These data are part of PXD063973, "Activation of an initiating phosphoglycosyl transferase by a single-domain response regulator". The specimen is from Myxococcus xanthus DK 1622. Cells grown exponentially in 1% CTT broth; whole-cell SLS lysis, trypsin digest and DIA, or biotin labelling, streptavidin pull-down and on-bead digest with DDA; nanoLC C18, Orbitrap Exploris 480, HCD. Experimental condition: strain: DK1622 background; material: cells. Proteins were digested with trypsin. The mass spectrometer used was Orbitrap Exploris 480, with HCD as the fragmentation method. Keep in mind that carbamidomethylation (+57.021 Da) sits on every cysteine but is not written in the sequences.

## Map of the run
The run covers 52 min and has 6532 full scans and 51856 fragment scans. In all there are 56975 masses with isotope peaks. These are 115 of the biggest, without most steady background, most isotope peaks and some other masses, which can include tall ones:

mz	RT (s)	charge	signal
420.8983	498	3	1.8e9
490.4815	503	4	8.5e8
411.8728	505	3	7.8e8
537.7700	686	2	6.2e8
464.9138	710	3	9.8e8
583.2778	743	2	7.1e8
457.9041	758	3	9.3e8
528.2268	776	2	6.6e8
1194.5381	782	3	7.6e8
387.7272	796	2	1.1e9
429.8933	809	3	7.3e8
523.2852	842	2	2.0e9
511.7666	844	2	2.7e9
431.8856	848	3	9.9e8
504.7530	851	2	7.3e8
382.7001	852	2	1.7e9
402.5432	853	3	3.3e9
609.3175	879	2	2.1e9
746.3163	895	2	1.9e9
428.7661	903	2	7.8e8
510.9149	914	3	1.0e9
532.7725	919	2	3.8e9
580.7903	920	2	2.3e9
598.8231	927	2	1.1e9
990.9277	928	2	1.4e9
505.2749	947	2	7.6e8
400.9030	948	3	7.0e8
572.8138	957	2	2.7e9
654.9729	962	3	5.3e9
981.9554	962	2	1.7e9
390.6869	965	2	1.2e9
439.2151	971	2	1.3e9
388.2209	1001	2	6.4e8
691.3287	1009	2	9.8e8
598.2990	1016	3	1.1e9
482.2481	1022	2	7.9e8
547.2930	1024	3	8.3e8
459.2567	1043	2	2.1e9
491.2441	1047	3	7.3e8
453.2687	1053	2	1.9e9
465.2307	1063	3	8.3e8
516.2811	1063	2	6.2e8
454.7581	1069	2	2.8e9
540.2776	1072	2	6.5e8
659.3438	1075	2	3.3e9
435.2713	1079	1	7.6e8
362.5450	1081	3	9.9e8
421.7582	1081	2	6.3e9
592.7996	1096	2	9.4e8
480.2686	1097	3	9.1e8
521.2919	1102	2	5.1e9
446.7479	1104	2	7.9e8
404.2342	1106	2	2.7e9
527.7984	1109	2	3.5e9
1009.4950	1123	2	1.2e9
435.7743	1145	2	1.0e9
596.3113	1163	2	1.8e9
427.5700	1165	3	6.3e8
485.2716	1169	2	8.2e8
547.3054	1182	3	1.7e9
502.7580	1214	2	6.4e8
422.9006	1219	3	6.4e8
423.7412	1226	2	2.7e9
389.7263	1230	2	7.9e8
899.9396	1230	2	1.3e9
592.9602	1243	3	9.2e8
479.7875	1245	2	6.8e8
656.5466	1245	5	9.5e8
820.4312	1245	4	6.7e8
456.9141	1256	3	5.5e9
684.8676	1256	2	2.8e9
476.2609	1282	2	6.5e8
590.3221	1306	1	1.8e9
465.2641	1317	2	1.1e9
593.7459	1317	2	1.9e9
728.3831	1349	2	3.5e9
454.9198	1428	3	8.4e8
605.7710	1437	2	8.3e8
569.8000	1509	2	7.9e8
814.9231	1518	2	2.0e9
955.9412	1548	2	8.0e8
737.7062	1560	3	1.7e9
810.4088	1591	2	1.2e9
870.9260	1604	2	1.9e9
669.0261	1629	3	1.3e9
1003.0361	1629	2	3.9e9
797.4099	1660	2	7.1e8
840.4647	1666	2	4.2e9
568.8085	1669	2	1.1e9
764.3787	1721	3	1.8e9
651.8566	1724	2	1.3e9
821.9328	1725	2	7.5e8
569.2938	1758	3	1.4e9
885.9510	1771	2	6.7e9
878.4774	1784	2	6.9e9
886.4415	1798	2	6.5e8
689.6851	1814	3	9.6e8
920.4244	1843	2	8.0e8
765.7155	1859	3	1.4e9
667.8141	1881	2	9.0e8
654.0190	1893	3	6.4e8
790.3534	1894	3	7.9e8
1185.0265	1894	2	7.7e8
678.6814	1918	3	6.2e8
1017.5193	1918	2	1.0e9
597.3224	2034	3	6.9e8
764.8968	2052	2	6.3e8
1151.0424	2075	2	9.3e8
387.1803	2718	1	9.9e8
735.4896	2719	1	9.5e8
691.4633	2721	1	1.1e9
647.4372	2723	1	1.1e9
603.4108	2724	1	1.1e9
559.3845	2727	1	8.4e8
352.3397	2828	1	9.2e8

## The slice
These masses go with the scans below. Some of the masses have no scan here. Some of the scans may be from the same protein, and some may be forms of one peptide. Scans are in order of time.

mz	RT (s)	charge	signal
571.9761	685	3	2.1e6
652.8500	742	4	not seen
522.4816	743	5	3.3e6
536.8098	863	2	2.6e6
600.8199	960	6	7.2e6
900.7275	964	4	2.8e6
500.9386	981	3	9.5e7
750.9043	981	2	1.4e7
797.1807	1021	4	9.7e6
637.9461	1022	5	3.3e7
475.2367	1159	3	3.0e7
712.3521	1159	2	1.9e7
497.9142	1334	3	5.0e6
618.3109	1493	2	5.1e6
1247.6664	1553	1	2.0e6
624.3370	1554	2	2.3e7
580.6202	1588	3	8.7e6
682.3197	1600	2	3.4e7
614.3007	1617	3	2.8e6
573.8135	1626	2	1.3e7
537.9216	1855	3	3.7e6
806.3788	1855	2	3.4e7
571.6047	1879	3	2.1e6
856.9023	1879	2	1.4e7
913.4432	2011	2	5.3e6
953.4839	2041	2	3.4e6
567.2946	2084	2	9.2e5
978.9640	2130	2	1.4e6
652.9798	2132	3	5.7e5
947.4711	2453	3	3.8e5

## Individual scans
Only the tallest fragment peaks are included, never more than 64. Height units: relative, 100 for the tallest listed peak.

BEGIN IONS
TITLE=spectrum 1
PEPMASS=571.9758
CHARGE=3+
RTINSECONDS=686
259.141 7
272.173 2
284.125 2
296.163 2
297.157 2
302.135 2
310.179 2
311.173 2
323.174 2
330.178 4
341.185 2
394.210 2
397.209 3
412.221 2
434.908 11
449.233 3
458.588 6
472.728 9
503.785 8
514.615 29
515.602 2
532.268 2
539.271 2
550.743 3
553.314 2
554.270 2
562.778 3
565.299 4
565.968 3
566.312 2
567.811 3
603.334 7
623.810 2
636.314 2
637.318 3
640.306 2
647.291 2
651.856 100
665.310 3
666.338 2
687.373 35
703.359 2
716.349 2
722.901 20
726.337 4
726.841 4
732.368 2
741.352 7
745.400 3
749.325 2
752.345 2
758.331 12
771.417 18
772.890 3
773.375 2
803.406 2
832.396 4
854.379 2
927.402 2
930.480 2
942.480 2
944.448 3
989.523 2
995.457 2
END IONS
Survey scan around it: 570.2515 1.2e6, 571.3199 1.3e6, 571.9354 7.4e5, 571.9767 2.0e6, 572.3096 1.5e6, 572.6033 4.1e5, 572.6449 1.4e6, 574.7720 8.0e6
Likeliest peptide: ATPAAPAQPAGPRPNAAR [good]
Source protein: Dihydrolipoyllysine-residue succinyltransferase component of 2-oxoglutarate dehydrogenase complex (sucB, Q1CZK2)
Fragment matches:
297.157 → PAQ internal
311.173 → AAPA internal
323.174 → b(4)-H2O
341.185 → b(4)
394.210 → b(5)-H2O
412.221 → b(5)
503.785 → y(10)++
514.615 → y(16)+++
565.968 → precursor-H2O+++
566.312 → precursor-NH3+++
567.811 → y(11)++
603.334 → y(12)++
651.856 → y(13)++
687.373 → y(14)++
722.901 → y(15)++
771.417 → y(16)++
989.523 → y(10)-NH3

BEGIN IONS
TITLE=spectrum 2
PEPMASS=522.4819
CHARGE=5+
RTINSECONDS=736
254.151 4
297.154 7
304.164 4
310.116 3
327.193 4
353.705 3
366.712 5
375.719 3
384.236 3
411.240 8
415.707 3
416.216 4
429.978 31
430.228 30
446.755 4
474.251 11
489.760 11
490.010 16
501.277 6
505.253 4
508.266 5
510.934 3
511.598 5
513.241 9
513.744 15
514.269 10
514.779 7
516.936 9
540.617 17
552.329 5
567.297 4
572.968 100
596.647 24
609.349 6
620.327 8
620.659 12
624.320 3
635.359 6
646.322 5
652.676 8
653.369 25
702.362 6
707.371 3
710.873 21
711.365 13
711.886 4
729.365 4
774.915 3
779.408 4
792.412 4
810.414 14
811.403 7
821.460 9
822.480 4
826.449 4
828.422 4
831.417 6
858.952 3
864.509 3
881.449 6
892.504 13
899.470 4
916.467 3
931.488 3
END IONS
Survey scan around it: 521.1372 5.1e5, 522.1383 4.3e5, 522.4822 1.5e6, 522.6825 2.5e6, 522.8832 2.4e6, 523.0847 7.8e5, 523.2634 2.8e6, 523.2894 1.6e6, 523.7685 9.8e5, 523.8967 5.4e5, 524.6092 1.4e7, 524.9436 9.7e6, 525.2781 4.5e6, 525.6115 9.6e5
Likeliest peptide: LNRPATPAAPAQPAGPRPNAAREER [good]
Source protein: Dihydrolipoyllysine-residue succinyltransferase component of 2-oxoglutarate dehydrogenase complex (sucB, Q1CZK2)
Fragment matches:
297.154 → PAQ internal
304.164 → y(2)
327.193 → b(6)++
366.712 → b(7)-H2O++
375.719 → b(7)++
384.236 → b(3)
411.240 → b(8)++
446.755 → b(9)++
474.251 → y(13)+++
516.936 → y(14)+++
540.617 → y(15)+++
552.329 → b(5)
572.968 → y(16)+++
596.647 → y(17)+++
620.327 → y(18)+++
620.659 → y(18)+++ M+1
635.359 → b(6)-H2O
652.676 → y(19)+++
653.369 → b(6)
702.362 → y(13)-NH3++
707.371 → b(15)++
710.873 → y(13)++
774.915 → y(14)++
810.414 → y(15)++
821.460 → b(8)
858.952 → y(16)++
864.509 → a(9)
892.504 → b(9)

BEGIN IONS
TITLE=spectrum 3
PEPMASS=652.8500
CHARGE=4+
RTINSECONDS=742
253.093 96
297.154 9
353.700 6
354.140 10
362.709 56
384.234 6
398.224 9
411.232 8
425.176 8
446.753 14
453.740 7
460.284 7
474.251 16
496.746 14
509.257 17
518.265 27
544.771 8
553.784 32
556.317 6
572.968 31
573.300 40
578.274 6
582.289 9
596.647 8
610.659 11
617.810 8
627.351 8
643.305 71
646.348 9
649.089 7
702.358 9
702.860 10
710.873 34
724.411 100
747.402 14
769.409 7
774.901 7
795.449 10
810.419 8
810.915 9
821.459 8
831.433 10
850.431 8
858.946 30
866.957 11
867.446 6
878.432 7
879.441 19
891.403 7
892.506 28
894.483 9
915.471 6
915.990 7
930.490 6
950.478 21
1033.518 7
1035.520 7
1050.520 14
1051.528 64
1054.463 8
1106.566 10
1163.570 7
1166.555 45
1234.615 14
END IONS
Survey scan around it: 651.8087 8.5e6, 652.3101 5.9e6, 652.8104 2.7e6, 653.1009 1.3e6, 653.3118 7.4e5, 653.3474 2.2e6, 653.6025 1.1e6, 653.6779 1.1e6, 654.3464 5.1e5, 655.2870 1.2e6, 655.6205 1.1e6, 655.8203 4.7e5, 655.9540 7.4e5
Same neutral mass as scan 2, in a different charge state and at about the same time. Shared peaks include that scan's b(9)++, y(13)++, y(13)+++, y(14)++, y(15)++, y(16)++, y(16)+++ and y(17)+++.
Likeliest peptide: LNRPATPAAPAQPAGPRPNAAREER [good]
Source protein: Dihydrolipoyllysine-residue succinyltransferase component of 2-oxoglutarate dehydrogenase complex (sucB, Q1CZK2)
Fragment matches:
297.154 → PAQ internal
384.234 → b(3)
411.232 → b(8)++
446.753 → b(9)++
474.251 → y(13)+++
572.968 → y(16)+++
573.300 → y(16)+++ M+1
596.647 → y(17)+++
702.358 → y(13)-NH3++
702.860 → y(13)-NH3++ M+1
710.873 → y(13)++
747.402 → b(16)-NH3++
774.901 → y(14)++
810.419 → y(15)++
810.915 → y(15)++ M+1
821.459 → b(8)
850.431 → y(16)-NH3++
858.946 → y(16)++
892.506 → b(9)
930.490 → b(19)-H2O++

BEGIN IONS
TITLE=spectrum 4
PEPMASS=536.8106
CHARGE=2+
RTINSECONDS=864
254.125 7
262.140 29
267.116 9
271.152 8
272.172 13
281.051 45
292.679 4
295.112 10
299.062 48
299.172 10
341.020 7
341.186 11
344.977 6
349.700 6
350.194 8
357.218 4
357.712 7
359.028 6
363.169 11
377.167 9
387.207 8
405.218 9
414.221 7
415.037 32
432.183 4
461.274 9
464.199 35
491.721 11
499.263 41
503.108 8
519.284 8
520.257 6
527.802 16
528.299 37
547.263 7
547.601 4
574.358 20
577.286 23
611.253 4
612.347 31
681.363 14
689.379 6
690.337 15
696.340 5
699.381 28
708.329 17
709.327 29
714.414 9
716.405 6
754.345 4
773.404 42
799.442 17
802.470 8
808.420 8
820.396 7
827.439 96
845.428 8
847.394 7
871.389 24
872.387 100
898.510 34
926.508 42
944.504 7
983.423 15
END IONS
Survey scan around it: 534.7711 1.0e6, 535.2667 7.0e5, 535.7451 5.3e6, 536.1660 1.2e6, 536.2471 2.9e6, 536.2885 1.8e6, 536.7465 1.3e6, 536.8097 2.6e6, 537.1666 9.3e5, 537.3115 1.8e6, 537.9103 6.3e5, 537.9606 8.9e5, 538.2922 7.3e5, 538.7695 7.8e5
Likeliest peptide: NRLDISQVK [firm]
Source protein: Dihydrolipoyllysine-residue succinyltransferase component of 2-oxoglutarate dehydrogenase complex (sucB, Q1CZK2)
Fragment matches:
254.125 → b(2)-NH3
271.152 → b(2)
341.186 → b(6)-H2O++
350.194 → b(6)++
357.218 → y(3)-NH3
405.218 → b(7)-H2O++
414.221 → b(7)++
461.274 → y(4)
499.263 → b(4)
527.802 → precursor-H2O++
528.299 → precursor-NH3++
574.358 → y(5)
612.347 → b(5)
681.363 → b(6)-H2O
689.379 → y(6)
699.381 → b(6)
799.442 → a(7)
802.470 → y(7)
827.439 → b(7)
898.510 → a(8)
926.508 → b(8)

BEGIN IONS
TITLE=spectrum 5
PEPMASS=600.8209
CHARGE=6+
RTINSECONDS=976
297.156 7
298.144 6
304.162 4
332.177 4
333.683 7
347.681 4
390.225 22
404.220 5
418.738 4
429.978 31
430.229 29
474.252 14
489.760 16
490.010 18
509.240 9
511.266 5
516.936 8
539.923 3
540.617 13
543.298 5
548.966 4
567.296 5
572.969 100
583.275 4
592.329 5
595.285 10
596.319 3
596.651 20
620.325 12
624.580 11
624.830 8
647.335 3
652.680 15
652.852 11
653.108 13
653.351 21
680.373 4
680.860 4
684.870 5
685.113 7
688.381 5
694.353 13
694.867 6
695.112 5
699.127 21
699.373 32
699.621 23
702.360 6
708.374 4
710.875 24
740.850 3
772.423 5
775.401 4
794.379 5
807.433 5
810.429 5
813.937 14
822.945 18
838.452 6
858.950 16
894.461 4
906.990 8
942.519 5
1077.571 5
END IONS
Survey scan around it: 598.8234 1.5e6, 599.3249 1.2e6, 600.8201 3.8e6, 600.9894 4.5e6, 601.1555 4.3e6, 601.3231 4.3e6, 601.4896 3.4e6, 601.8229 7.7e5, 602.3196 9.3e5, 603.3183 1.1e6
Against scan 2, this peptide measures about 991.51 Da heavier. The peaks in common include scan 2's y(14)+++, y(15)++, y(15)+++, y(16)++, y(16)+++, y(17)+++, y(18)+++ and y(19)+++. Moved by the same mass, divided by the ion's charge: that scan's b(6)++ to 822.945 (b(15)++ here), b(8)++ to 906.990 (b(17)++ here), b(9)++ to 942.519 (b(18)++ here).
Likeliest peptide: VHKDDVLGQLNRPATPAAPAQPAGPRPNAAREER [good]
Source protein: Dihydrolipoyllysine-residue succinyltransferase component of 2-oxoglutarate dehydrogenase complex (sucB, Q1CZK2)
Fragment matches:
297.156 → PAQ internal
298.144 → b(5)++
304.162 → y(2)
347.681 → b(6)++
404.220 → b(7)++
474.252 → y(13)+++
516.936 → y(14)+++
540.617 → y(15)+++
548.966 → b(15)+++
572.969 → y(16)+++
595.285 → b(5)
596.651 → y(17)+++
620.325 → y(18)+++
652.680 → y(19)+++
653.351 → y(12)-H2O++
688.381 → b(12)++
694.353 → b(6)
702.360 → y(13)-NH3++
710.875 → y(13)++
772.423 → b(14)++
807.433 → b(7)
810.429 → y(15)++
813.937 → b(15)-H2O++
822.945 → b(15)++
858.950 → y(16)++
894.461 → y(17)++
906.990 → b(17)++
942.519 → b(18)++

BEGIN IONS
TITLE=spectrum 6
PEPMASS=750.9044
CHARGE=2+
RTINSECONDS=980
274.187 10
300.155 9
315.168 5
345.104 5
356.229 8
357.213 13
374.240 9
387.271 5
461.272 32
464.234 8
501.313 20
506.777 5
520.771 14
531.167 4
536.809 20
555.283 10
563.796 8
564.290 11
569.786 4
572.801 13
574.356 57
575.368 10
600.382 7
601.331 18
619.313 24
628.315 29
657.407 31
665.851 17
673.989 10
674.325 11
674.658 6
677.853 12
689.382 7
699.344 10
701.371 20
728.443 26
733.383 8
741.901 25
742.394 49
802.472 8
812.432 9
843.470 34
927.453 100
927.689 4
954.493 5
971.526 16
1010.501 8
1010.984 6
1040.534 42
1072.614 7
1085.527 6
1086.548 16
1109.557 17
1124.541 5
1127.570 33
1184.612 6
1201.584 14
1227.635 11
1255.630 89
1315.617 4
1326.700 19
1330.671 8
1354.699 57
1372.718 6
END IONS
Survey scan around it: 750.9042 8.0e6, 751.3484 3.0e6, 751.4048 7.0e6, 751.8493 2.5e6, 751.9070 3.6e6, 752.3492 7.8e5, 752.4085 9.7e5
Relative to scan 4, this peptide measures about 428.19 Da heavier. The peaks in common include that scan's y(4), y(5), y(6) and y(7). Shifted by that mass, divided by the ion's charge: that scan's b(2) to 699.344 (b(6) here), b(4) to 927.453 (b(8) here), b(5) to 1040.534 (b(9) here), b(6) to 1127.570 (b(10) here), b(6)++ to 564.290 (b(10)++ here).
Likeliest peptide: VAEENRLDISQVK [firm]
Source protein: Dihydrolipoyllysine-residue succinyltransferase component of 2-oxoglutarate dehydrogenase complex (sucB, Q1CZK2)
Fragment matches:
300.155 → b(3)
315.168 → SQV internal
356.229 → y(3)-H2O
357.213 → y(3)-NH3
374.240 → y(3)
461.272 → y(4)
464.234 → b(8)++
520.771 → b(9)++
536.809 → y(9)++
555.283 → b(10)-H2O++
564.290 → b(10)++
574.356 → y(5)
601.331 → y(10)++
619.313 → b(11)-H2O++
628.315 → b(11)++
665.851 → y(11)++
677.853 → b(12)++
689.382 → y(6)
699.344 → b(6)
701.371 → y(12)++
741.901 → precursor-H2O++
742.394 → precursor-NH3++
802.472 → y(7)
812.432 → b(7)
927.453 → b(8)
1040.534 → b(9)
1072.614 → y(9)
1109.557 → b(10)-H2O
1127.570 → b(10)
1227.635 → a(11)
1255.630 → b(11)
1326.700 → a(12)
1354.699 → b(12)

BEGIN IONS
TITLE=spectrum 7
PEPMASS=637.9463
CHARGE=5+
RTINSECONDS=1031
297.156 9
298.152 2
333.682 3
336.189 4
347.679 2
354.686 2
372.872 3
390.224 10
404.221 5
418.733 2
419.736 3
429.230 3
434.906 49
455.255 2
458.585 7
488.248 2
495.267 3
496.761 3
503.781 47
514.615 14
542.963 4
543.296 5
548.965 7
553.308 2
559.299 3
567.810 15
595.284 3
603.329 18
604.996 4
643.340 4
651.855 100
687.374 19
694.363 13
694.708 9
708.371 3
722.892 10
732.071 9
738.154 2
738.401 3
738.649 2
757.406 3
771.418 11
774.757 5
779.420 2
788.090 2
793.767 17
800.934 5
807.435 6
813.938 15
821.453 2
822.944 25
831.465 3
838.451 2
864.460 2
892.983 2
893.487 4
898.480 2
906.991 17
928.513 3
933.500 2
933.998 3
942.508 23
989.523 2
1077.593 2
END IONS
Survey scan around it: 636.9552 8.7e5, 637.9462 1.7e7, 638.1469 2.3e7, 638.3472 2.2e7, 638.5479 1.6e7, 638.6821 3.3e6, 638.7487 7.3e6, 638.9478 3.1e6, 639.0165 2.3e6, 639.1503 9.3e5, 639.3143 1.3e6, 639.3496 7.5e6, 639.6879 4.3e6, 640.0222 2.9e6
Compared with scan 5, the neutral mass is about 414.19 Da lighter. The peaks in common include scan 5's b(5), b(6)++, b(7), b(7)++, b(15)++, b(15)+++, b(17)++ and b(18)++. Shifted by that mass, divided by the ion's charge: scan 5's y(13)++ to 503.781 (y(10)++ here), y(13)+++ to 336.189 (y(10)+++ here), y(15)++ to 603.329 (y(12)++ here), y(16)++ to 651.855 (y(13)++ here), y(16)+++ to 434.906 (y(13)+++ here).
Likeliest peptide: VHKDDVLGQLNRPATPAAPAQPAGPRPNAAR [firm]
Source protein: Dihydrolipoyllysine-residue succinyltransferase component of 2-oxoglutarate dehydrogenase complex (sucB, Q1CZK2)
Fragment matches:
297.156 → PAQ internal
336.189 → y(10)+++
347.679 → b(6)++
404.221 → b(7)++
419.736 → y(8)++
434.906 → y(13)+++
455.255 → y(9)++
458.585 → y(14)+++
488.248 → b(9)-NH3++
495.267 → y(10)-NH3++
496.761 → b(9)++
503.781 → y(10)++
514.615 → y(16)+++
548.965 → b(15)+++
553.308 → b(10)++
559.299 → y(11)-NH3++
567.810 → y(11)++
595.284 → b(5)
603.329 → y(12)++
604.996 → b(17)+++
643.340 → y(13)-NH3++
651.855 → y(13)++
687.374 → y(14)++
722.892 → y(15)++
732.071 → y(22)+++
771.418 → y(16)++
774.757 → y(23)+++
793.767 → y(24)+++
807.435 → b(7)
813.938 → b(15)-H2O++
822.944 → b(15)++
831.465 → y(25)+++
864.460 → b(8)
898.480 → b(17)-NH3++
906.991 → b(17)++
933.500 → b(18)-H2O++
933.998 → b(18)-NH3++
942.508 → b(18)++
989.523 → y(10)-NH3

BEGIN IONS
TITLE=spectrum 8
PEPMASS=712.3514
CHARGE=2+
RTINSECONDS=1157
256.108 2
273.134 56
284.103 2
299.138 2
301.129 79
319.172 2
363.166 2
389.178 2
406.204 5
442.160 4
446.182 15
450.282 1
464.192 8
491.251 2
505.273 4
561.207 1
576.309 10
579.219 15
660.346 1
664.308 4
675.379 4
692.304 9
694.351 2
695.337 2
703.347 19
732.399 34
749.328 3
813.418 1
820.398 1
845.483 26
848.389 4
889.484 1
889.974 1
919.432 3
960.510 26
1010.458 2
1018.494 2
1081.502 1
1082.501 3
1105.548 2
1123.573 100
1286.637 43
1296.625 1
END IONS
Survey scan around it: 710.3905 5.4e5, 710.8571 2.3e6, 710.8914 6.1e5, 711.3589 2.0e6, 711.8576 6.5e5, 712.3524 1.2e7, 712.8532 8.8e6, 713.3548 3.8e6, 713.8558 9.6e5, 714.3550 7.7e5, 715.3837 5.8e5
Likeliest peptide: HYYDIGVAVSGSR [firm]
Source protein: Dihydrolipoyllysine-residue succinyltransferase component of 2-oxoglutarate dehydrogenase complex (sucB, Q1CZK2)
Fragment matches:
273.134 → a(2)
301.129 → b(2)
319.172 → y(3)
389.178 → y(4)-NH3
406.204 → y(4)
442.160 → YYD internal
446.182 → b(3)-H2O
464.192 → b(3)
505.273 → y(5)
561.207 → b(4)-H2O
576.309 → y(6)
579.219 → b(4)
664.308 → a(5)
675.379 → y(7)
692.304 → b(5)
703.347 → precursor-H2O++
732.399 → y(8)
749.328 → b(6)
820.398 → a(7)
845.483 → y(9)
848.389 → b(7)
919.432 → b(8)
960.510 → y(10)
1018.494 → b(9)
1123.573 → y(11)
1286.637 → y(12)

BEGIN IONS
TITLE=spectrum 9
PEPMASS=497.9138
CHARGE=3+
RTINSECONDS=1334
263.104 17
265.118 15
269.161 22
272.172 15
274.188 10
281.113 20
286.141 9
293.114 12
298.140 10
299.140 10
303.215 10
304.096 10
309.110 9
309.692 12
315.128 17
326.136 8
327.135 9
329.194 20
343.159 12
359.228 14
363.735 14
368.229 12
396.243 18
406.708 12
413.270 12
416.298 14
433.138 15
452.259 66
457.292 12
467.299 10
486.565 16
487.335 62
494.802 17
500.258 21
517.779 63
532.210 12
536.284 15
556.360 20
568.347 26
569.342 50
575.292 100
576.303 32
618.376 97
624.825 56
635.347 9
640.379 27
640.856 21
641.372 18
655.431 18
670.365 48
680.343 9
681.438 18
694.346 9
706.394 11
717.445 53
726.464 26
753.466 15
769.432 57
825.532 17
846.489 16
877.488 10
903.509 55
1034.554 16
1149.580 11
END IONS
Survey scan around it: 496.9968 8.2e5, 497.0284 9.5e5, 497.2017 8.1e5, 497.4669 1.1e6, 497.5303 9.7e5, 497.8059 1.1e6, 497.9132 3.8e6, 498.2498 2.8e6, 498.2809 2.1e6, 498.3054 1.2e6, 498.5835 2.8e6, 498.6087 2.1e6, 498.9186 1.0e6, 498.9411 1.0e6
Likeliest peptide: NEVDMGEVMALRK [firm]
Source protein: Dihydrolipoyllysine-residue succinyltransferase component of 2-oxoglutarate dehydrogenase complex (sucB, Q1CZK2)
Fragment matches:
286.141 → GEV internal
303.215 → y(2)
304.096 → DMG internal
309.692 → y(5)++
326.136 → b(3)-NH3
343.159 → b(3)
359.228 → y(6)++
416.298 → y(3)
433.138 → DMGE internal
452.259 → y(8)++
487.335 → y(4)
517.779 → y(9)++
575.292 → y(10)++
618.376 → y(5)
624.825 → y(11)++
680.343 → y(12)-H2O++
717.445 → y(6)
846.489 → y(7)
903.509 → y(8)
1034.554 → y(9)
1149.580 → y(10)

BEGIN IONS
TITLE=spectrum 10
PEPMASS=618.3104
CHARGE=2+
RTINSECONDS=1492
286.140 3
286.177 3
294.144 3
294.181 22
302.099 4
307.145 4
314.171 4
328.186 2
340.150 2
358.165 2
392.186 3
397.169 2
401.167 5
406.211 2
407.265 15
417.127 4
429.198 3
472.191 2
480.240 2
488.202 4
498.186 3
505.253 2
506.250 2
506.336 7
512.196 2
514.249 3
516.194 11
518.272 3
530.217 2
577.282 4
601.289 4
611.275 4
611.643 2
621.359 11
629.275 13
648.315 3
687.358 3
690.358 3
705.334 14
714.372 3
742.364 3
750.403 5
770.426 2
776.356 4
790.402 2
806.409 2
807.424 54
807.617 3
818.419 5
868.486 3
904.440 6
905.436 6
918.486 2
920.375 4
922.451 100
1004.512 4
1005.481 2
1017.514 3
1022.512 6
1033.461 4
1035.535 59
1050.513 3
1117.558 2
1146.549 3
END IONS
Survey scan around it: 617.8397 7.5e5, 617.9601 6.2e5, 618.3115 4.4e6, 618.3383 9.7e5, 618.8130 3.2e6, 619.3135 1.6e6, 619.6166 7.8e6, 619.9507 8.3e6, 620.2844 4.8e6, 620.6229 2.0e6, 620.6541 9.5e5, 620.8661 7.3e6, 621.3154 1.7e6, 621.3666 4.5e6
Likeliest peptide: AEIDGEDVIFK [firm]
Source protein: Dihydrolipoyllysine-residue succinyltransferase component of 2-oxoglutarate dehydrogenase complex (sucB, Q1CZK2)
Fragment matches:
286.140 → IDG internal
286.177 → a(3)
294.181 → y(2)
302.099 → DGE internal
314.171 → b(3)
328.186 → DVI internal
401.167 → GEDV internal
407.265 → y(3)
417.127 → DGED internal
429.198 → b(4)
506.336 → y(4)
518.272 → y(9)++
621.359 → y(5)
750.403 → y(6)
790.402 → y(7)-NH3
807.424 → y(7)
904.440 → y(8)-H2O
905.436 → y(8)-H2O M+1
922.451 → y(8)
1035.535 → y(9)

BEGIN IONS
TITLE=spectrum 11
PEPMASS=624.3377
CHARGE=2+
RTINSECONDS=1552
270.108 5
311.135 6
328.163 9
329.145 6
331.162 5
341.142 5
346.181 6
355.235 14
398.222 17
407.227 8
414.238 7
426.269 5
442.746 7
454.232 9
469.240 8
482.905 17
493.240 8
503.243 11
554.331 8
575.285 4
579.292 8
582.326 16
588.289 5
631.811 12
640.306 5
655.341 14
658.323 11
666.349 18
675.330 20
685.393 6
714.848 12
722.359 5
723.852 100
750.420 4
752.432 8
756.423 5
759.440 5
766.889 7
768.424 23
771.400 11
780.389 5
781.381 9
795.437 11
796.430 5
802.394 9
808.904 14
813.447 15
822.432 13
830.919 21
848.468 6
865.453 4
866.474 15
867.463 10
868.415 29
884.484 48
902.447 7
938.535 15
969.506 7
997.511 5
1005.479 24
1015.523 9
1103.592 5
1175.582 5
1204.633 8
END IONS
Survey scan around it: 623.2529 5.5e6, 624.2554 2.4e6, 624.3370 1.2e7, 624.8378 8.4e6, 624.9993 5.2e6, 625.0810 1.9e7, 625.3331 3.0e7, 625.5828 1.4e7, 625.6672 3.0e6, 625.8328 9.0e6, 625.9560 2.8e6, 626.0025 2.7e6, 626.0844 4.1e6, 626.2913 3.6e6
Likeliest peptide: LIQAQSTAAMLT [firm]
Source protein: Dihydrolipoyllysine-residue succinyltransferase component of 2-oxoglutarate dehydrogenase complex (sucB, Q1CZK2)
Fragment matches:
328.163 → QAQ internal
331.162 → STAA internal
346.181 → y(3)-H2O
355.235 → b(3)
426.269 → b(4)
554.331 → b(5)
795.437 → b(8)-H2O
796.430 → b(8)-NH3
813.447 → b(8)
866.474 → b(9)-H2O
867.463 → b(9)-NH3
884.484 → b(9)
997.511 → b(10)-H2O
1015.523 → b(10)

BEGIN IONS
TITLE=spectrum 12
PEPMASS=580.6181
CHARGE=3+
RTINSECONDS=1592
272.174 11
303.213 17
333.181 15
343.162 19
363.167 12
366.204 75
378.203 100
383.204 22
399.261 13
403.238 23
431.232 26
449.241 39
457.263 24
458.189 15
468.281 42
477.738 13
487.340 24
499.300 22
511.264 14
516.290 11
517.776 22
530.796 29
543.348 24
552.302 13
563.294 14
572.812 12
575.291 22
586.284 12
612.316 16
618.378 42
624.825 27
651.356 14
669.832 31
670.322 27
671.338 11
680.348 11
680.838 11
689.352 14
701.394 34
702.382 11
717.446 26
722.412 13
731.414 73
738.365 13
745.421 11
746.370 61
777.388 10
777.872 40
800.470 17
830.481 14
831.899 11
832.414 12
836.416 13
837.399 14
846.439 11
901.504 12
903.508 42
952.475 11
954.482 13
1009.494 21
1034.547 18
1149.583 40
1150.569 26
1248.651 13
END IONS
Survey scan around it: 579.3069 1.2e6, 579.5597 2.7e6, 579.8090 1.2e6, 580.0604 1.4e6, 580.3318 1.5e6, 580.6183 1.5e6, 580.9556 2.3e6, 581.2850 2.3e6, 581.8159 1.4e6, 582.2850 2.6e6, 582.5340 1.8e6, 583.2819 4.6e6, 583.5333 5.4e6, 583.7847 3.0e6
Relative to scan 9, the neutral mass is about 248.11 Da heavier. Recurring here: scan 9's y(5), y(6), y(8), y(9), y(9)++, y(10), y(10)++ and y(11)++.
Likeliest peptide: TFNEVDMGEVMALRK [firm]
Source protein: Dihydrolipoyllysine-residue succinyltransferase component of 2-oxoglutarate dehydrogenase complex (sucB, Q1CZK2)
Fragment matches:
303.213 → y(2)
343.162 → NEV internal
363.167 → b(3)
458.189 → NEVD internal
487.340 → y(4)
517.776 → y(9)++
575.291 → y(10)++
618.378 → y(5)
624.825 → y(11)++
680.348 → y(12)-H2O++
680.838 → y(12)-NH3++
689.352 → y(12)++
717.446 → y(6)
746.370 → y(13)++
903.508 → y(8)
1034.547 → y(9)
1149.583 → y(10)
1248.651 → y(11)

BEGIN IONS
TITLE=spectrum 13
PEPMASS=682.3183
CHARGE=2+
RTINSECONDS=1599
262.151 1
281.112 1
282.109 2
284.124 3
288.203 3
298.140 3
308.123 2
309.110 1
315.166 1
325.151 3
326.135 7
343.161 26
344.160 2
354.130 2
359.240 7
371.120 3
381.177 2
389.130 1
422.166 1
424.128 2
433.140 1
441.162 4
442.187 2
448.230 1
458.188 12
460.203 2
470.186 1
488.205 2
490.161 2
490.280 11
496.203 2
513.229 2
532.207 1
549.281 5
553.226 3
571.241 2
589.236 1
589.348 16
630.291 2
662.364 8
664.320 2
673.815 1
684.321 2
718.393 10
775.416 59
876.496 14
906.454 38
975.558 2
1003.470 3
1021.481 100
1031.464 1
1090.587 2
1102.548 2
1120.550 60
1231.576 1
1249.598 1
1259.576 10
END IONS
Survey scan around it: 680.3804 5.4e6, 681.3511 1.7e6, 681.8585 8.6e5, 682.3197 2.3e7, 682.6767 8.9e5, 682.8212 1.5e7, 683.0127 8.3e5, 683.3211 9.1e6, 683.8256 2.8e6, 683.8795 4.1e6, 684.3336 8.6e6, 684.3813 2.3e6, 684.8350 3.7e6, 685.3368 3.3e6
Against scan 9, this peptide measures about 128.10 Da lighter. Recurring here: that scan's b(3). Shifted by that mass: scan 9's y(3) to 288.203 (y(2) here), y(4) to 359.240 (y(3) here), y(5) to 490.280 (y(4) here), y(6) to 589.348 (y(5) here), y(7) to 718.393 (y(6) here).
Likeliest peptide: NEVDMGEVMALR [firm]
Source protein: Dihydrolipoyllysine-residue succinyltransferase component of 2-oxoglutarate dehydrogenase complex (sucB, Q1CZK2)
Fragment matches:
288.203 → y(2)
315.166 → a(3)
325.151 → b(3)-H2O
326.135 → b(3)-NH3
343.161 → b(3)
359.240 → y(3)
433.140 → DMGE internal
441.162 → b(4)-NH3
458.188 → b(4)
490.280 → y(4)
589.348 → y(5)
673.815 → precursor-NH3++
718.393 → y(6)
775.416 → y(7)
906.454 → y(8)
1003.470 → y(9)-H2O
1021.481 → y(9)
1102.548 → y(10)-H2O
1120.550 → y(10)
1231.576 → y(11)-H2O
1249.598 → y(11)

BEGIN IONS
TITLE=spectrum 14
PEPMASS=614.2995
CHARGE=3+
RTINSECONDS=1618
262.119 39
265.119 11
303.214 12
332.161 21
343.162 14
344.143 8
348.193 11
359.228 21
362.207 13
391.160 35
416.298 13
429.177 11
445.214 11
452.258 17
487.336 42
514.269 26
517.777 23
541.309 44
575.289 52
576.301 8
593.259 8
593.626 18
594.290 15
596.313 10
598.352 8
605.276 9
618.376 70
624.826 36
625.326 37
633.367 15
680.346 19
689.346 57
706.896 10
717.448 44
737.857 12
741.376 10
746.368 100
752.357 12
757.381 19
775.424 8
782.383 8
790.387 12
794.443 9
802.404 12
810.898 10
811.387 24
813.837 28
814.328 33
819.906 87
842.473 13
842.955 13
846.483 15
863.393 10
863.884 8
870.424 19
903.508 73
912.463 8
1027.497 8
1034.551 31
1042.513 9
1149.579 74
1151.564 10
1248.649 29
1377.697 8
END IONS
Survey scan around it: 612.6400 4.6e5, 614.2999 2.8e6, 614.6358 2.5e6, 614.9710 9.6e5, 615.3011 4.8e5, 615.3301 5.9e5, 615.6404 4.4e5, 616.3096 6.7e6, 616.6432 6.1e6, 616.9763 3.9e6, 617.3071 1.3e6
Relative to scan 12, this peptide measures about 101.04 Da heavier. The peaks in common include that scan's y(9), y(9)++, y(10), y(10)++, y(11), y(11)++, y(12)++ and y(13)++.
Likeliest peptide: TTFNEVDMGEVMALRK [firm]
Source protein: Dihydrolipoyllysine-residue succinyltransferase component of 2-oxoglutarate dehydrogenase complex (sucB, Q1CZK2)
Fragment matches:
262.119 → FN internal
303.214 → y(2)
332.161 → b(3)-H2O
343.162 → NEV internal
344.143 → EVD internal
359.228 → y(6)++
391.160 → FNE internal
416.298 → y(3)
452.258 → y(8)++
487.336 → y(4)
517.777 → y(9)++
575.289 → y(10)++
593.259 → b(5)
618.376 → y(5)
624.826 → y(11)++
625.326 → y(11)++ M+1
680.346 → y(12)-H2O++
689.346 → y(12)++
717.448 → y(6)
737.857 → y(13)-NH3++
746.368 → y(13)++
810.898 → y(14)-H2O++
811.387 → y(14)-NH3++
819.906 → y(14)++
846.483 → y(7)
870.424 → y(15)++
903.508 → y(8)
1034.551 → y(9)
1149.579 → y(10)
1248.649 → y(11)
1377.697 → y(12)

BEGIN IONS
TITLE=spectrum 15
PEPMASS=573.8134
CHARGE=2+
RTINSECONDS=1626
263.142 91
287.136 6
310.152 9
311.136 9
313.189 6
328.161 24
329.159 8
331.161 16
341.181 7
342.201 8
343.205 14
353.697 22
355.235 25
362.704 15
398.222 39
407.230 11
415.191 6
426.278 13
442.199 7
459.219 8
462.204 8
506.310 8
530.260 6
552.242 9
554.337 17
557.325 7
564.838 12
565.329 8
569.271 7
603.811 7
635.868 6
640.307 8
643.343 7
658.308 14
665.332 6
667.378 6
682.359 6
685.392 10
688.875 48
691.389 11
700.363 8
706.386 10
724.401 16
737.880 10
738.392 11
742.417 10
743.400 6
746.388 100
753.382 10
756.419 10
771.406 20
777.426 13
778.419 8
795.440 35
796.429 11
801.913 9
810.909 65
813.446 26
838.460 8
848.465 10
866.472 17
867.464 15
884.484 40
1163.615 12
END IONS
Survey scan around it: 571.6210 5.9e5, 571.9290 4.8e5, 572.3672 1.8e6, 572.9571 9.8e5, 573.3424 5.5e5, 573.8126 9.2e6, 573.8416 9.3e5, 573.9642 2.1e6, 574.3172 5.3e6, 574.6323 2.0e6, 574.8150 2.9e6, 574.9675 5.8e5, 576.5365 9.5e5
Against scan 11, the neutral mass is about 101.05 Da lighter. Shared peaks include that scan's b(3), b(4), b(5), b(8) and b(9).
Likeliest peptide: LIQAQSTAAML [firm]
Source protein: Dihydrolipoyllysine-residue succinyltransferase component of 2-oxoglutarate dehydrogenase complex (sucB, Q1CZK2)
Fragment matches:
263.142 → y(2)
287.136 → AQS internal
313.189 → IQA internal
328.161 → QAQ internal
331.161 → STAA internal
355.235 → b(3)
426.278 → b(4)
554.337 → b(5)
724.401 → b(7)-H2O
742.417 → b(7)
795.440 → b(8)-H2O
796.429 → b(8)-NH3
813.446 → b(8)
866.472 → b(9)-H2O
867.464 → b(9)-NH3
884.484 → b(9)

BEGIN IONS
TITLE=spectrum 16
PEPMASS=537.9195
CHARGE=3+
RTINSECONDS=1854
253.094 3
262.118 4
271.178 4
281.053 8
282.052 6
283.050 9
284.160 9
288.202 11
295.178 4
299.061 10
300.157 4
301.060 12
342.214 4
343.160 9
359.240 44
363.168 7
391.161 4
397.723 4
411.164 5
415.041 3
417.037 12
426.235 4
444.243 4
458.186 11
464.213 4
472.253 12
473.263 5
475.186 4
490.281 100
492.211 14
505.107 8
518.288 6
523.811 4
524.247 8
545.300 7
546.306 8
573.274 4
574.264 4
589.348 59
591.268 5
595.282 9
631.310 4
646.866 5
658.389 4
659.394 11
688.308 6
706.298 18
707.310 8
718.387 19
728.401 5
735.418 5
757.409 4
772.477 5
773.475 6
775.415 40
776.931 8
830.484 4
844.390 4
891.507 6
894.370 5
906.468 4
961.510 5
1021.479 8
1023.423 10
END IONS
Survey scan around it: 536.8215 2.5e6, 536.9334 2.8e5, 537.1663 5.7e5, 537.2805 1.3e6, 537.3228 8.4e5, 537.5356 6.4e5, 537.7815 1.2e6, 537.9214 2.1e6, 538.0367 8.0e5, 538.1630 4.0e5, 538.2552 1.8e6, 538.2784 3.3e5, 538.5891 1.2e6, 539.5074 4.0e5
Compared with scan 12, the neutral mass is about 128.10 Da lighter. The peaks in common include that scan's b(3). Shifted by that mass: that scan's y(4) to 359.240 (y(3) here), y(5) to 490.281 (y(4) here), y(6) to 589.348 (y(5) here), y(8) to 775.415 (y(7) here), y(9) to 906.468 (y(8) here).
Likeliest peptide: TFNEVDMGEVMALR [firm]
Source protein: Dihydrolipoyllysine-residue succinyltransferase component of 2-oxoglutarate dehydrogenase complex (sucB, Q1CZK2)
Fragment matches:
262.118 → FN internal
271.178 → y(2)-NH3
288.202 → y(2)
295.178 → y(5)++
342.214 → y(3)-NH3
343.160 → NEV internal
359.240 → y(3)
363.168 → b(3)
391.161 → FNE internal
458.186 → NEVD internal
464.213 → a(4)
473.263 → y(4)-NH3
475.186 → b(4)-NH3
490.281 → y(4)
492.211 → b(4)
573.274 → b(5)-H2O
589.348 → y(5)
591.268 → b(5)
706.298 → b(6)
718.387 → y(6)
757.409 → y(7)-H2O
775.415 → y(7)
894.370 → b(8)
906.468 → y(8)
1021.479 → y(9)
1023.423 → b(9)

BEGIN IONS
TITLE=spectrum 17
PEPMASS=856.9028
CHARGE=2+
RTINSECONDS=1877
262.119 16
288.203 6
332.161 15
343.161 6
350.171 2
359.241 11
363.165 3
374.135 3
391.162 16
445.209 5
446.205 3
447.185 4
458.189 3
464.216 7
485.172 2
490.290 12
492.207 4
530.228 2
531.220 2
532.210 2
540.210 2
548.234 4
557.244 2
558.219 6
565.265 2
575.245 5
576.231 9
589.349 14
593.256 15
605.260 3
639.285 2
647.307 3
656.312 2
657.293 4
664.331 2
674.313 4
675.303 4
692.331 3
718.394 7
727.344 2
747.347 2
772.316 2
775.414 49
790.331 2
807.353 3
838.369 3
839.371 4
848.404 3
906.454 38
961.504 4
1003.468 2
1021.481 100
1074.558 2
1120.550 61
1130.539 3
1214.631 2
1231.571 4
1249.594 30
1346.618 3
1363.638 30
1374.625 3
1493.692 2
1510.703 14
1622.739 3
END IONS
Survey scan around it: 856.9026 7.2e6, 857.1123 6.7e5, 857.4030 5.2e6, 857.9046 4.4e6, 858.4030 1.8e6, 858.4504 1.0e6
Relative to scan 16, the neutral mass is about 101.05 Da heavier. Shared peaks include scan 16's y(2), y(3), y(5), y(6), y(7), y(8) and y(9). Shifted by that mass: scan 16's b(3) to 464.216 (b(4) here), b(4) to 593.256 (b(5) here), b(5) to 692.331 (b(6) here), b(6) to 807.353 (b(7) here).
Likeliest peptide: TTFNEVDMGEVMALR [firm]
Source protein: Dihydrolipoyllysine-residue succinyltransferase component of 2-oxoglutarate dehydrogenase complex (sucB, Q1CZK2)
Fragment matches:
262.119 → FN internal
288.203 → y(2)
332.161 → b(3)-H2O
343.161 → NEV internal
350.171 → b(3)
359.241 → y(3)
363.165 → TFN internal
391.162 → FNE internal
446.205 → b(4)-H2O
447.185 → b(4)-NH3
458.189 → NEVD internal
464.216 → b(4)
492.207 → TFNE internal
565.265 → a(5)
575.245 → b(5)-H2O
576.231 → b(5)-NH3
589.349 → y(5)
593.256 → b(5)
664.331 → a(6)
674.313 → b(6)-H2O
675.303 → b(6)-NH3
692.331 → b(6)
718.394 → y(6)
747.347 → y(13)-NH3++
775.414 → y(7)
790.331 → b(7)-NH3
807.353 → b(7)
906.454 → y(8)
1003.468 → y(9)-H2O
1021.481 → y(9)
1120.550 → y(10)
1249.594 → y(11)
1346.618 → y(12)-NH3
1363.638 → y(12)
1510.703 → y(13)

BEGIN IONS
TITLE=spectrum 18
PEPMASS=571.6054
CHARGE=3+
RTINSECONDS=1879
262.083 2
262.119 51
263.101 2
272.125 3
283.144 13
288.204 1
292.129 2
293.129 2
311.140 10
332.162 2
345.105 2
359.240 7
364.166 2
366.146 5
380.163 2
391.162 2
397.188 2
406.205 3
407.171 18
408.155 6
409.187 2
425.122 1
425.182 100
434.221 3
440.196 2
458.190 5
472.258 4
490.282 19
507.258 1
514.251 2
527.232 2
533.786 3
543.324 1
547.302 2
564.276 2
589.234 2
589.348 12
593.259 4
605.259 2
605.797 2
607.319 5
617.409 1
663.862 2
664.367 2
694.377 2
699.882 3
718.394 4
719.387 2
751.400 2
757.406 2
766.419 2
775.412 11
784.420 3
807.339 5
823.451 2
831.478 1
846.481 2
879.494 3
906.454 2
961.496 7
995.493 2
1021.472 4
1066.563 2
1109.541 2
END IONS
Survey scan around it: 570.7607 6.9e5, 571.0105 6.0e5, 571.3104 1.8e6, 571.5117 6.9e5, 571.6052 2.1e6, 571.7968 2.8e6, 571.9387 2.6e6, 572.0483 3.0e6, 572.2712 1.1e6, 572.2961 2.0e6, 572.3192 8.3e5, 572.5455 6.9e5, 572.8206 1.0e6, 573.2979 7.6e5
The same neutral mass as scan 17, in a different charge state and at about the same time. Recurring here: that scan's b(7), y(2), y(3), y(5), y(6), y(7), y(8) and y(9).
Likeliest peptide: TTFNEVDMGEVMALR [firm]
Source protein: Dihydrolipoyllysine-residue succinyltransferase component of 2-oxoglutarate dehydrogenase complex (sucB, Q1CZK2)
Fragment matches:
288.204 → y(2)
332.162 → b(3)-H2O
359.240 → y(3)
490.282 → y(4)
589.348 → y(5)
593.259 → b(5)
718.394 → y(6)
757.406 → y(7)-H2O
775.412 → y(7)
807.339 → b(7)
906.454 → y(8)
1021.472 → y(9)

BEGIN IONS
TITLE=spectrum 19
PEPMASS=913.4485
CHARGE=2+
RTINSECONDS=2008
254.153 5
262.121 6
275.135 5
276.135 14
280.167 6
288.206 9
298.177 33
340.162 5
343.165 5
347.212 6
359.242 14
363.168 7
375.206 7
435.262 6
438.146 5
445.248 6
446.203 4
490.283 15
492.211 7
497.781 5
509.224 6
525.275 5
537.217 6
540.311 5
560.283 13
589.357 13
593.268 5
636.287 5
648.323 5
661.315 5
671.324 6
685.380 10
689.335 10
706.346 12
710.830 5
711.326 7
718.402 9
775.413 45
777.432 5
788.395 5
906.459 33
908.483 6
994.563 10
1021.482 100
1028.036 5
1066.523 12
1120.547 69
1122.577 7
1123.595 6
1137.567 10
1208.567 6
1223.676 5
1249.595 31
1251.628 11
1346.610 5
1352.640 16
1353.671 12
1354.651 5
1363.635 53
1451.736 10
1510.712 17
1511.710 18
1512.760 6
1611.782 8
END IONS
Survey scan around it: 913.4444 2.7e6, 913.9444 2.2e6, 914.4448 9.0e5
Compared with scan 18, the neutral mass is about 113.09 Da heavier. Shared peaks include that scan's y(2), y(3), y(4), y(5), y(6), y(7), y(8) and y(9). Shifted by that mass: that scan's b(5) to 706.346 (b(6) here).
Likeliest peptide: LTTFNEVDMGEVMALR [firm]
Source protein: Dihydrolipoyllysine-residue succinyltransferase component of 2-oxoglutarate dehydrogenase complex (sucB, Q1CZK2)
Fragment matches:
262.121 → FN internal
288.206 → y(2)
298.177 → b(3)-H2O
343.165 → NEV internal
359.242 → y(3)
363.168 → TFN internal
445.248 → b(4)-H2O
490.283 → y(4)
492.211 → TFNE internal
560.283 → b(5)-NH3
589.357 → y(5)
706.346 → b(6)
718.402 → y(6)
775.413 → y(7)
788.395 → b(7)-NH3
906.459 → y(8)
1021.482 → y(9)
1120.547 → y(10)
1249.595 → y(11)
1346.610 → y(12)-NH3
1363.635 → y(12)
1510.712 → y(13)
1511.710 → y(13) M+1
1611.782 → y(14)

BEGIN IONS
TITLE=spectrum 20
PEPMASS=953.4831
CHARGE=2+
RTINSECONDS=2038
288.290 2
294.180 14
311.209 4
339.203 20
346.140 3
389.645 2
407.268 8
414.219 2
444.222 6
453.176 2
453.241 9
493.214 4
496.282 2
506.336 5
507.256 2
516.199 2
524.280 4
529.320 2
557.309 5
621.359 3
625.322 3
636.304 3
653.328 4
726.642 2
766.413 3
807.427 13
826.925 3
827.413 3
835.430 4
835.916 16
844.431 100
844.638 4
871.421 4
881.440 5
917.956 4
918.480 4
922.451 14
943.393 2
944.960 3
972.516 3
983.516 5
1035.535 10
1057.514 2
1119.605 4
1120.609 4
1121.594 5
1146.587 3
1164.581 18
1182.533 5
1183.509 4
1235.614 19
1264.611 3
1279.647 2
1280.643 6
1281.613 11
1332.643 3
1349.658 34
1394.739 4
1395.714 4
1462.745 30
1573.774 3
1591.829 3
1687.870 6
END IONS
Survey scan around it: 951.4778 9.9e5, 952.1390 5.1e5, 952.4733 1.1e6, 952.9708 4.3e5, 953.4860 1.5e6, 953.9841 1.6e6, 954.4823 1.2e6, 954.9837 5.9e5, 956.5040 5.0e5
Against scan 10, this peptide measures about 670.35 Da heavier. The peaks in common include scan 10's y(2), y(3), y(4), y(5), y(7), y(8) and y(9).
Likeliest peptide: AFPQINAEIDGEDVIFK [firm]
Source protein: Dihydrolipoyllysine-residue succinyltransferase component of 2-oxoglutarate dehydrogenase complex (sucB, Q1CZK2)
Fragment matches:
294.180 → y(2)
339.203 → PQI internal
407.268 → y(3)
444.222 → b(4)
506.336 → y(4)
524.280 → PQINA internal
557.309 → b(5)
621.359 → y(5)
653.328 → PQINAE internal
807.427 → y(7)
835.430 → y(15)-H2O++
835.916 → y(15)-NH3++
844.431 → y(15)++
871.421 → b(8)
917.956 → y(16)++
922.451 → y(8)
944.960 → precursor-NH3++
1035.535 → y(9)
1164.581 → y(10)
1235.614 → y(11)
1332.643 → y(12)-NH3
1349.658 → y(12)
1462.745 → y(13)
1573.774 → y(14)-NH3
1687.870 → y(15)

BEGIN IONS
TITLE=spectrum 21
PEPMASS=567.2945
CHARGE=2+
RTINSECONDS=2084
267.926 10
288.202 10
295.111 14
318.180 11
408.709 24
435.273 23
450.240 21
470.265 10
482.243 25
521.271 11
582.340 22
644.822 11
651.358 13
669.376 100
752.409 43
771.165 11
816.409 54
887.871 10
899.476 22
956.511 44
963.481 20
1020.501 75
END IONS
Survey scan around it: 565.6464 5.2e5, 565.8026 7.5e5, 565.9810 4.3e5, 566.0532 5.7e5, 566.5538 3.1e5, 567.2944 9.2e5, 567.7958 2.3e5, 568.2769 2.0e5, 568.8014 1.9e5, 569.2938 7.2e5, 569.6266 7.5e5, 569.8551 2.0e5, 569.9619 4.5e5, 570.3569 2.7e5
Likeliest peptide: LGFM(ox)SFFIR [firm]
Source protein: Dihydrolipoyllysine-residue succinyltransferase component of 2-oxoglutarate dehydrogenase complex (sucB, Q1CZK2)
Fragment matches:
288.202 → y(2)
295.111 → FM(ox) internal
318.180 → b(3)
408.709 → y(6)++
435.273 → y(3)
450.240 → y(7)-CH4SO++
482.243 → y(7)++
582.340 → y(4)
651.358 → y(5)-H2O
669.376 → y(5)
752.409 → y(6)-CH4SO
816.409 → y(6)
899.476 → y(7)-CH4SO
963.481 → y(7)
1020.501 → y(8)

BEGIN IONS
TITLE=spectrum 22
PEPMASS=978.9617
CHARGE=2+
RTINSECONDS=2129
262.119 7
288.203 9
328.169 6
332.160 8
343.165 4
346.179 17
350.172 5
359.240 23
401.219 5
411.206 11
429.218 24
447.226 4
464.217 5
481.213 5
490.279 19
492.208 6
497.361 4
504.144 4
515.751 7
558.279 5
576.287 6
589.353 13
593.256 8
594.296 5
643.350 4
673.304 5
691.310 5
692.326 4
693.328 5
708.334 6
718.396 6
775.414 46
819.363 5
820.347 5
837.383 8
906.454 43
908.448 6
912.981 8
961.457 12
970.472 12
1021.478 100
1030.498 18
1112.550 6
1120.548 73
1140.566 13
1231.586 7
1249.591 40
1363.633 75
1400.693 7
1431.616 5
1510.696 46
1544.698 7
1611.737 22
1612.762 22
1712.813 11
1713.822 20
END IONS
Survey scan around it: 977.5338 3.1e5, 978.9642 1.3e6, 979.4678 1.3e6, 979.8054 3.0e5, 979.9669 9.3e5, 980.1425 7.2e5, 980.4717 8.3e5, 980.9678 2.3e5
Compared with scan 19, this peptide measures about 131.03 Da heavier. Recurring here: scan 19's y(6), y(7), y(8), y(9), y(10), y(11), y(12) and y(13). Shifted by that mass: scan 19's b(6) to 837.383 (b(7) here).
Likeliest peptide: MLTTFNEVDMGEVMALR [firm]
Source protein: Dihydrolipoyllysine-residue succinyltransferase component of 2-oxoglutarate dehydrogenase complex (sucB, Q1CZK2)
Fragment matches:
262.119 → FN internal
288.203 → y(2)
328.169 → b(3)-H2O
332.160 → TTF-H2O internal
346.179 → b(3)
350.172 → TTF internal
359.240 → y(3)
429.218 → b(4)-H2O
447.226 → b(4)
464.217 → TTFN internal
490.279 → y(4)
492.208 → TFNE internal
576.287 → b(5)-H2O
589.353 → y(5)
594.296 → b(5)
691.310 → b(6)-NH3
708.334 → b(6)
718.396 → y(6)
775.414 → y(7)
819.363 → b(7)-H2O
820.347 → b(7)-NH3
837.383 → b(7)
906.454 → y(8)
1021.478 → y(9)
1120.548 → y(10)
1231.586 → y(11)-H2O
1249.591 → y(11)
1363.633 → y(12)
1510.696 → y(13)
1611.737 → y(14)
1712.813 → y(15)
1713.822 → y(15) M+1

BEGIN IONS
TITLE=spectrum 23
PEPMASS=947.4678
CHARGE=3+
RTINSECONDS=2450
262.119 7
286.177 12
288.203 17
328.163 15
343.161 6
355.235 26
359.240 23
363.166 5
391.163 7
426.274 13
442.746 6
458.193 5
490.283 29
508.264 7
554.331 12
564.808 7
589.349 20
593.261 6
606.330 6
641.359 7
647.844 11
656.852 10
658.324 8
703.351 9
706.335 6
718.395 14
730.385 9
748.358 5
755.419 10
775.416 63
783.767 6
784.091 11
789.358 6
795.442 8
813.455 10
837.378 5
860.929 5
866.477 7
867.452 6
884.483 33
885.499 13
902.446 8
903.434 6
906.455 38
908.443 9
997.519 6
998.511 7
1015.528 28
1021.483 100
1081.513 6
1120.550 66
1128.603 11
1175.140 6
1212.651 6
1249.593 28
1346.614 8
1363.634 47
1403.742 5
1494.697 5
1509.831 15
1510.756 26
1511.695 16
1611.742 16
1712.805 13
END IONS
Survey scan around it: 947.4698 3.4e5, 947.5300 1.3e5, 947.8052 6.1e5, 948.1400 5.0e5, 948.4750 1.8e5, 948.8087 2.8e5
Relative to scan 22, the neutral mass is about 883.47 Da heavier. Recurring here: scan 22's y(7), y(8), y(9), y(10), y(11), y(12), y(14) and y(15).
Likeliest peptide: LIQAQSTAAMLTTFNEVDMGEVMALR [firm]
Source protein: Dihydrolipoyllysine-residue succinyltransferase component of 2-oxoglutarate dehydrogenase complex (sucB, Q1CZK2)
Fragment matches:
262.119 → FN internal
288.203 → y(2)
328.163 → QAQ internal
343.161 → NEV internal
355.235 → b(3)
359.240 → y(3)
363.166 → TFN internal
391.163 → FNE internal
426.274 → b(4)
490.283 → y(4)
554.331 → b(5)
589.349 → y(5)
641.359 → b(6)
718.395 → y(6)
775.416 → y(7)
795.442 → b(8)-H2O
813.455 → b(8)
866.477 → b(9)-H2O
867.452 → b(9)-NH3
884.483 → b(9)
906.455 → y(8)
997.519 → b(10)-H2O
998.511 → b(10)-NH3
1015.528 → b(10)
1021.483 → y(9)
1120.550 → y(10)
1128.603 → b(11)
1249.593 → y(11)
1346.614 → y(12)-NH3
1363.634 → y(12)
1611.742 → y(14)
1712.805 → y(15)

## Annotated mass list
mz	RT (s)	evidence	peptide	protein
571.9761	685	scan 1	ATPAAPAQPAGPRPNAAR	sucB
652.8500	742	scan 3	LNRPATPAAPAQPAGPRPNAAREER	sucB
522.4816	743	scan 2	LNRPATPAAPAQPAGPRPNAAREER	sucB
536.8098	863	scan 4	NRLDISQVK	sucB
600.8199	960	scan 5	VHKDDVLGQLNRPATPAAPAQPAGPRPNAAREER	sucB
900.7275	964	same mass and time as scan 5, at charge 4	VHKDDVLGQLNRPATPAAPAQPAGPRPNAAREER	sucB
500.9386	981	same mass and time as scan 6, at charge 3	VAEENRLDISQVK	sucB
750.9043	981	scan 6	VAEENRLDISQVK	sucB
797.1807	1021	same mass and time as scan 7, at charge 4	VHKDDVLGQLNRPATPAAPAQPAGPRPNAAR	sucB
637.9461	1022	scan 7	VHKDDVLGQLNRPATPAAPAQPAGPRPNAAR	sucB
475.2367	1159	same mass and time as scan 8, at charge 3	HYYDIGVAVSGSR	sucB
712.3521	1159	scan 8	HYYDIGVAVSGSR	sucB
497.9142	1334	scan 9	NEVDMGEVMALRK	sucB
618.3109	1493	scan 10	AEIDGEDVIFK	sucB
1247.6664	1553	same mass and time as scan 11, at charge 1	LIQAQSTAAMLT	sucB
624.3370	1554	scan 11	LIQAQSTAAMLT	sucB
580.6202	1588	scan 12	TFNEVDMGEVMALRK	sucB
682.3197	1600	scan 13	NEVDMGEVMALR	sucB
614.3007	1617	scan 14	TTFNEVDMGEVMALRK	sucB
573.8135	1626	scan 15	LIQAQSTAAML	sucB
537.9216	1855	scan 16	TFNEVDMGEVMALR	sucB
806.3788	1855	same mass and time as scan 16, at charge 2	TFNEVDMGEVMALR	sucB
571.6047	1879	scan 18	TTFNEVDMGEVMALR	sucB
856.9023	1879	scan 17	TTFNEVDMGEVMALR	sucB
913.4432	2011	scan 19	LTTFNEVDMGEVMALR	sucB
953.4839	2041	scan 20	AFPQINAEIDGEDVIFK	sucB
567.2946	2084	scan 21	LGFM(ox)SFFIR	sucB
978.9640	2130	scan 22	MLTTFNEVDMGEVMALR	sucB
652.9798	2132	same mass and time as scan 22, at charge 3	MLTTFNEVDMGEVMALR	sucB
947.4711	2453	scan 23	LIQAQSTAAMLTTFNEVDMGEVMALR	sucB

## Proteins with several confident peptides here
- Scans 1, 2, 3, 4, 5, 6, 7, 8, 9, 10, 11, 12, 13, 14, 15, 16, 17, 18, 19, 20, 21, 22 and 23: 21 peptides of Dihydrolipoyllysine-residue succinyltransferase component of 2-oxoglutarate dehydrogenase complex (sucB, Q1CZK2). These scans cover residues 118-130, 138-171, 185-211, 225-233 and 241-270 of its 398 residues.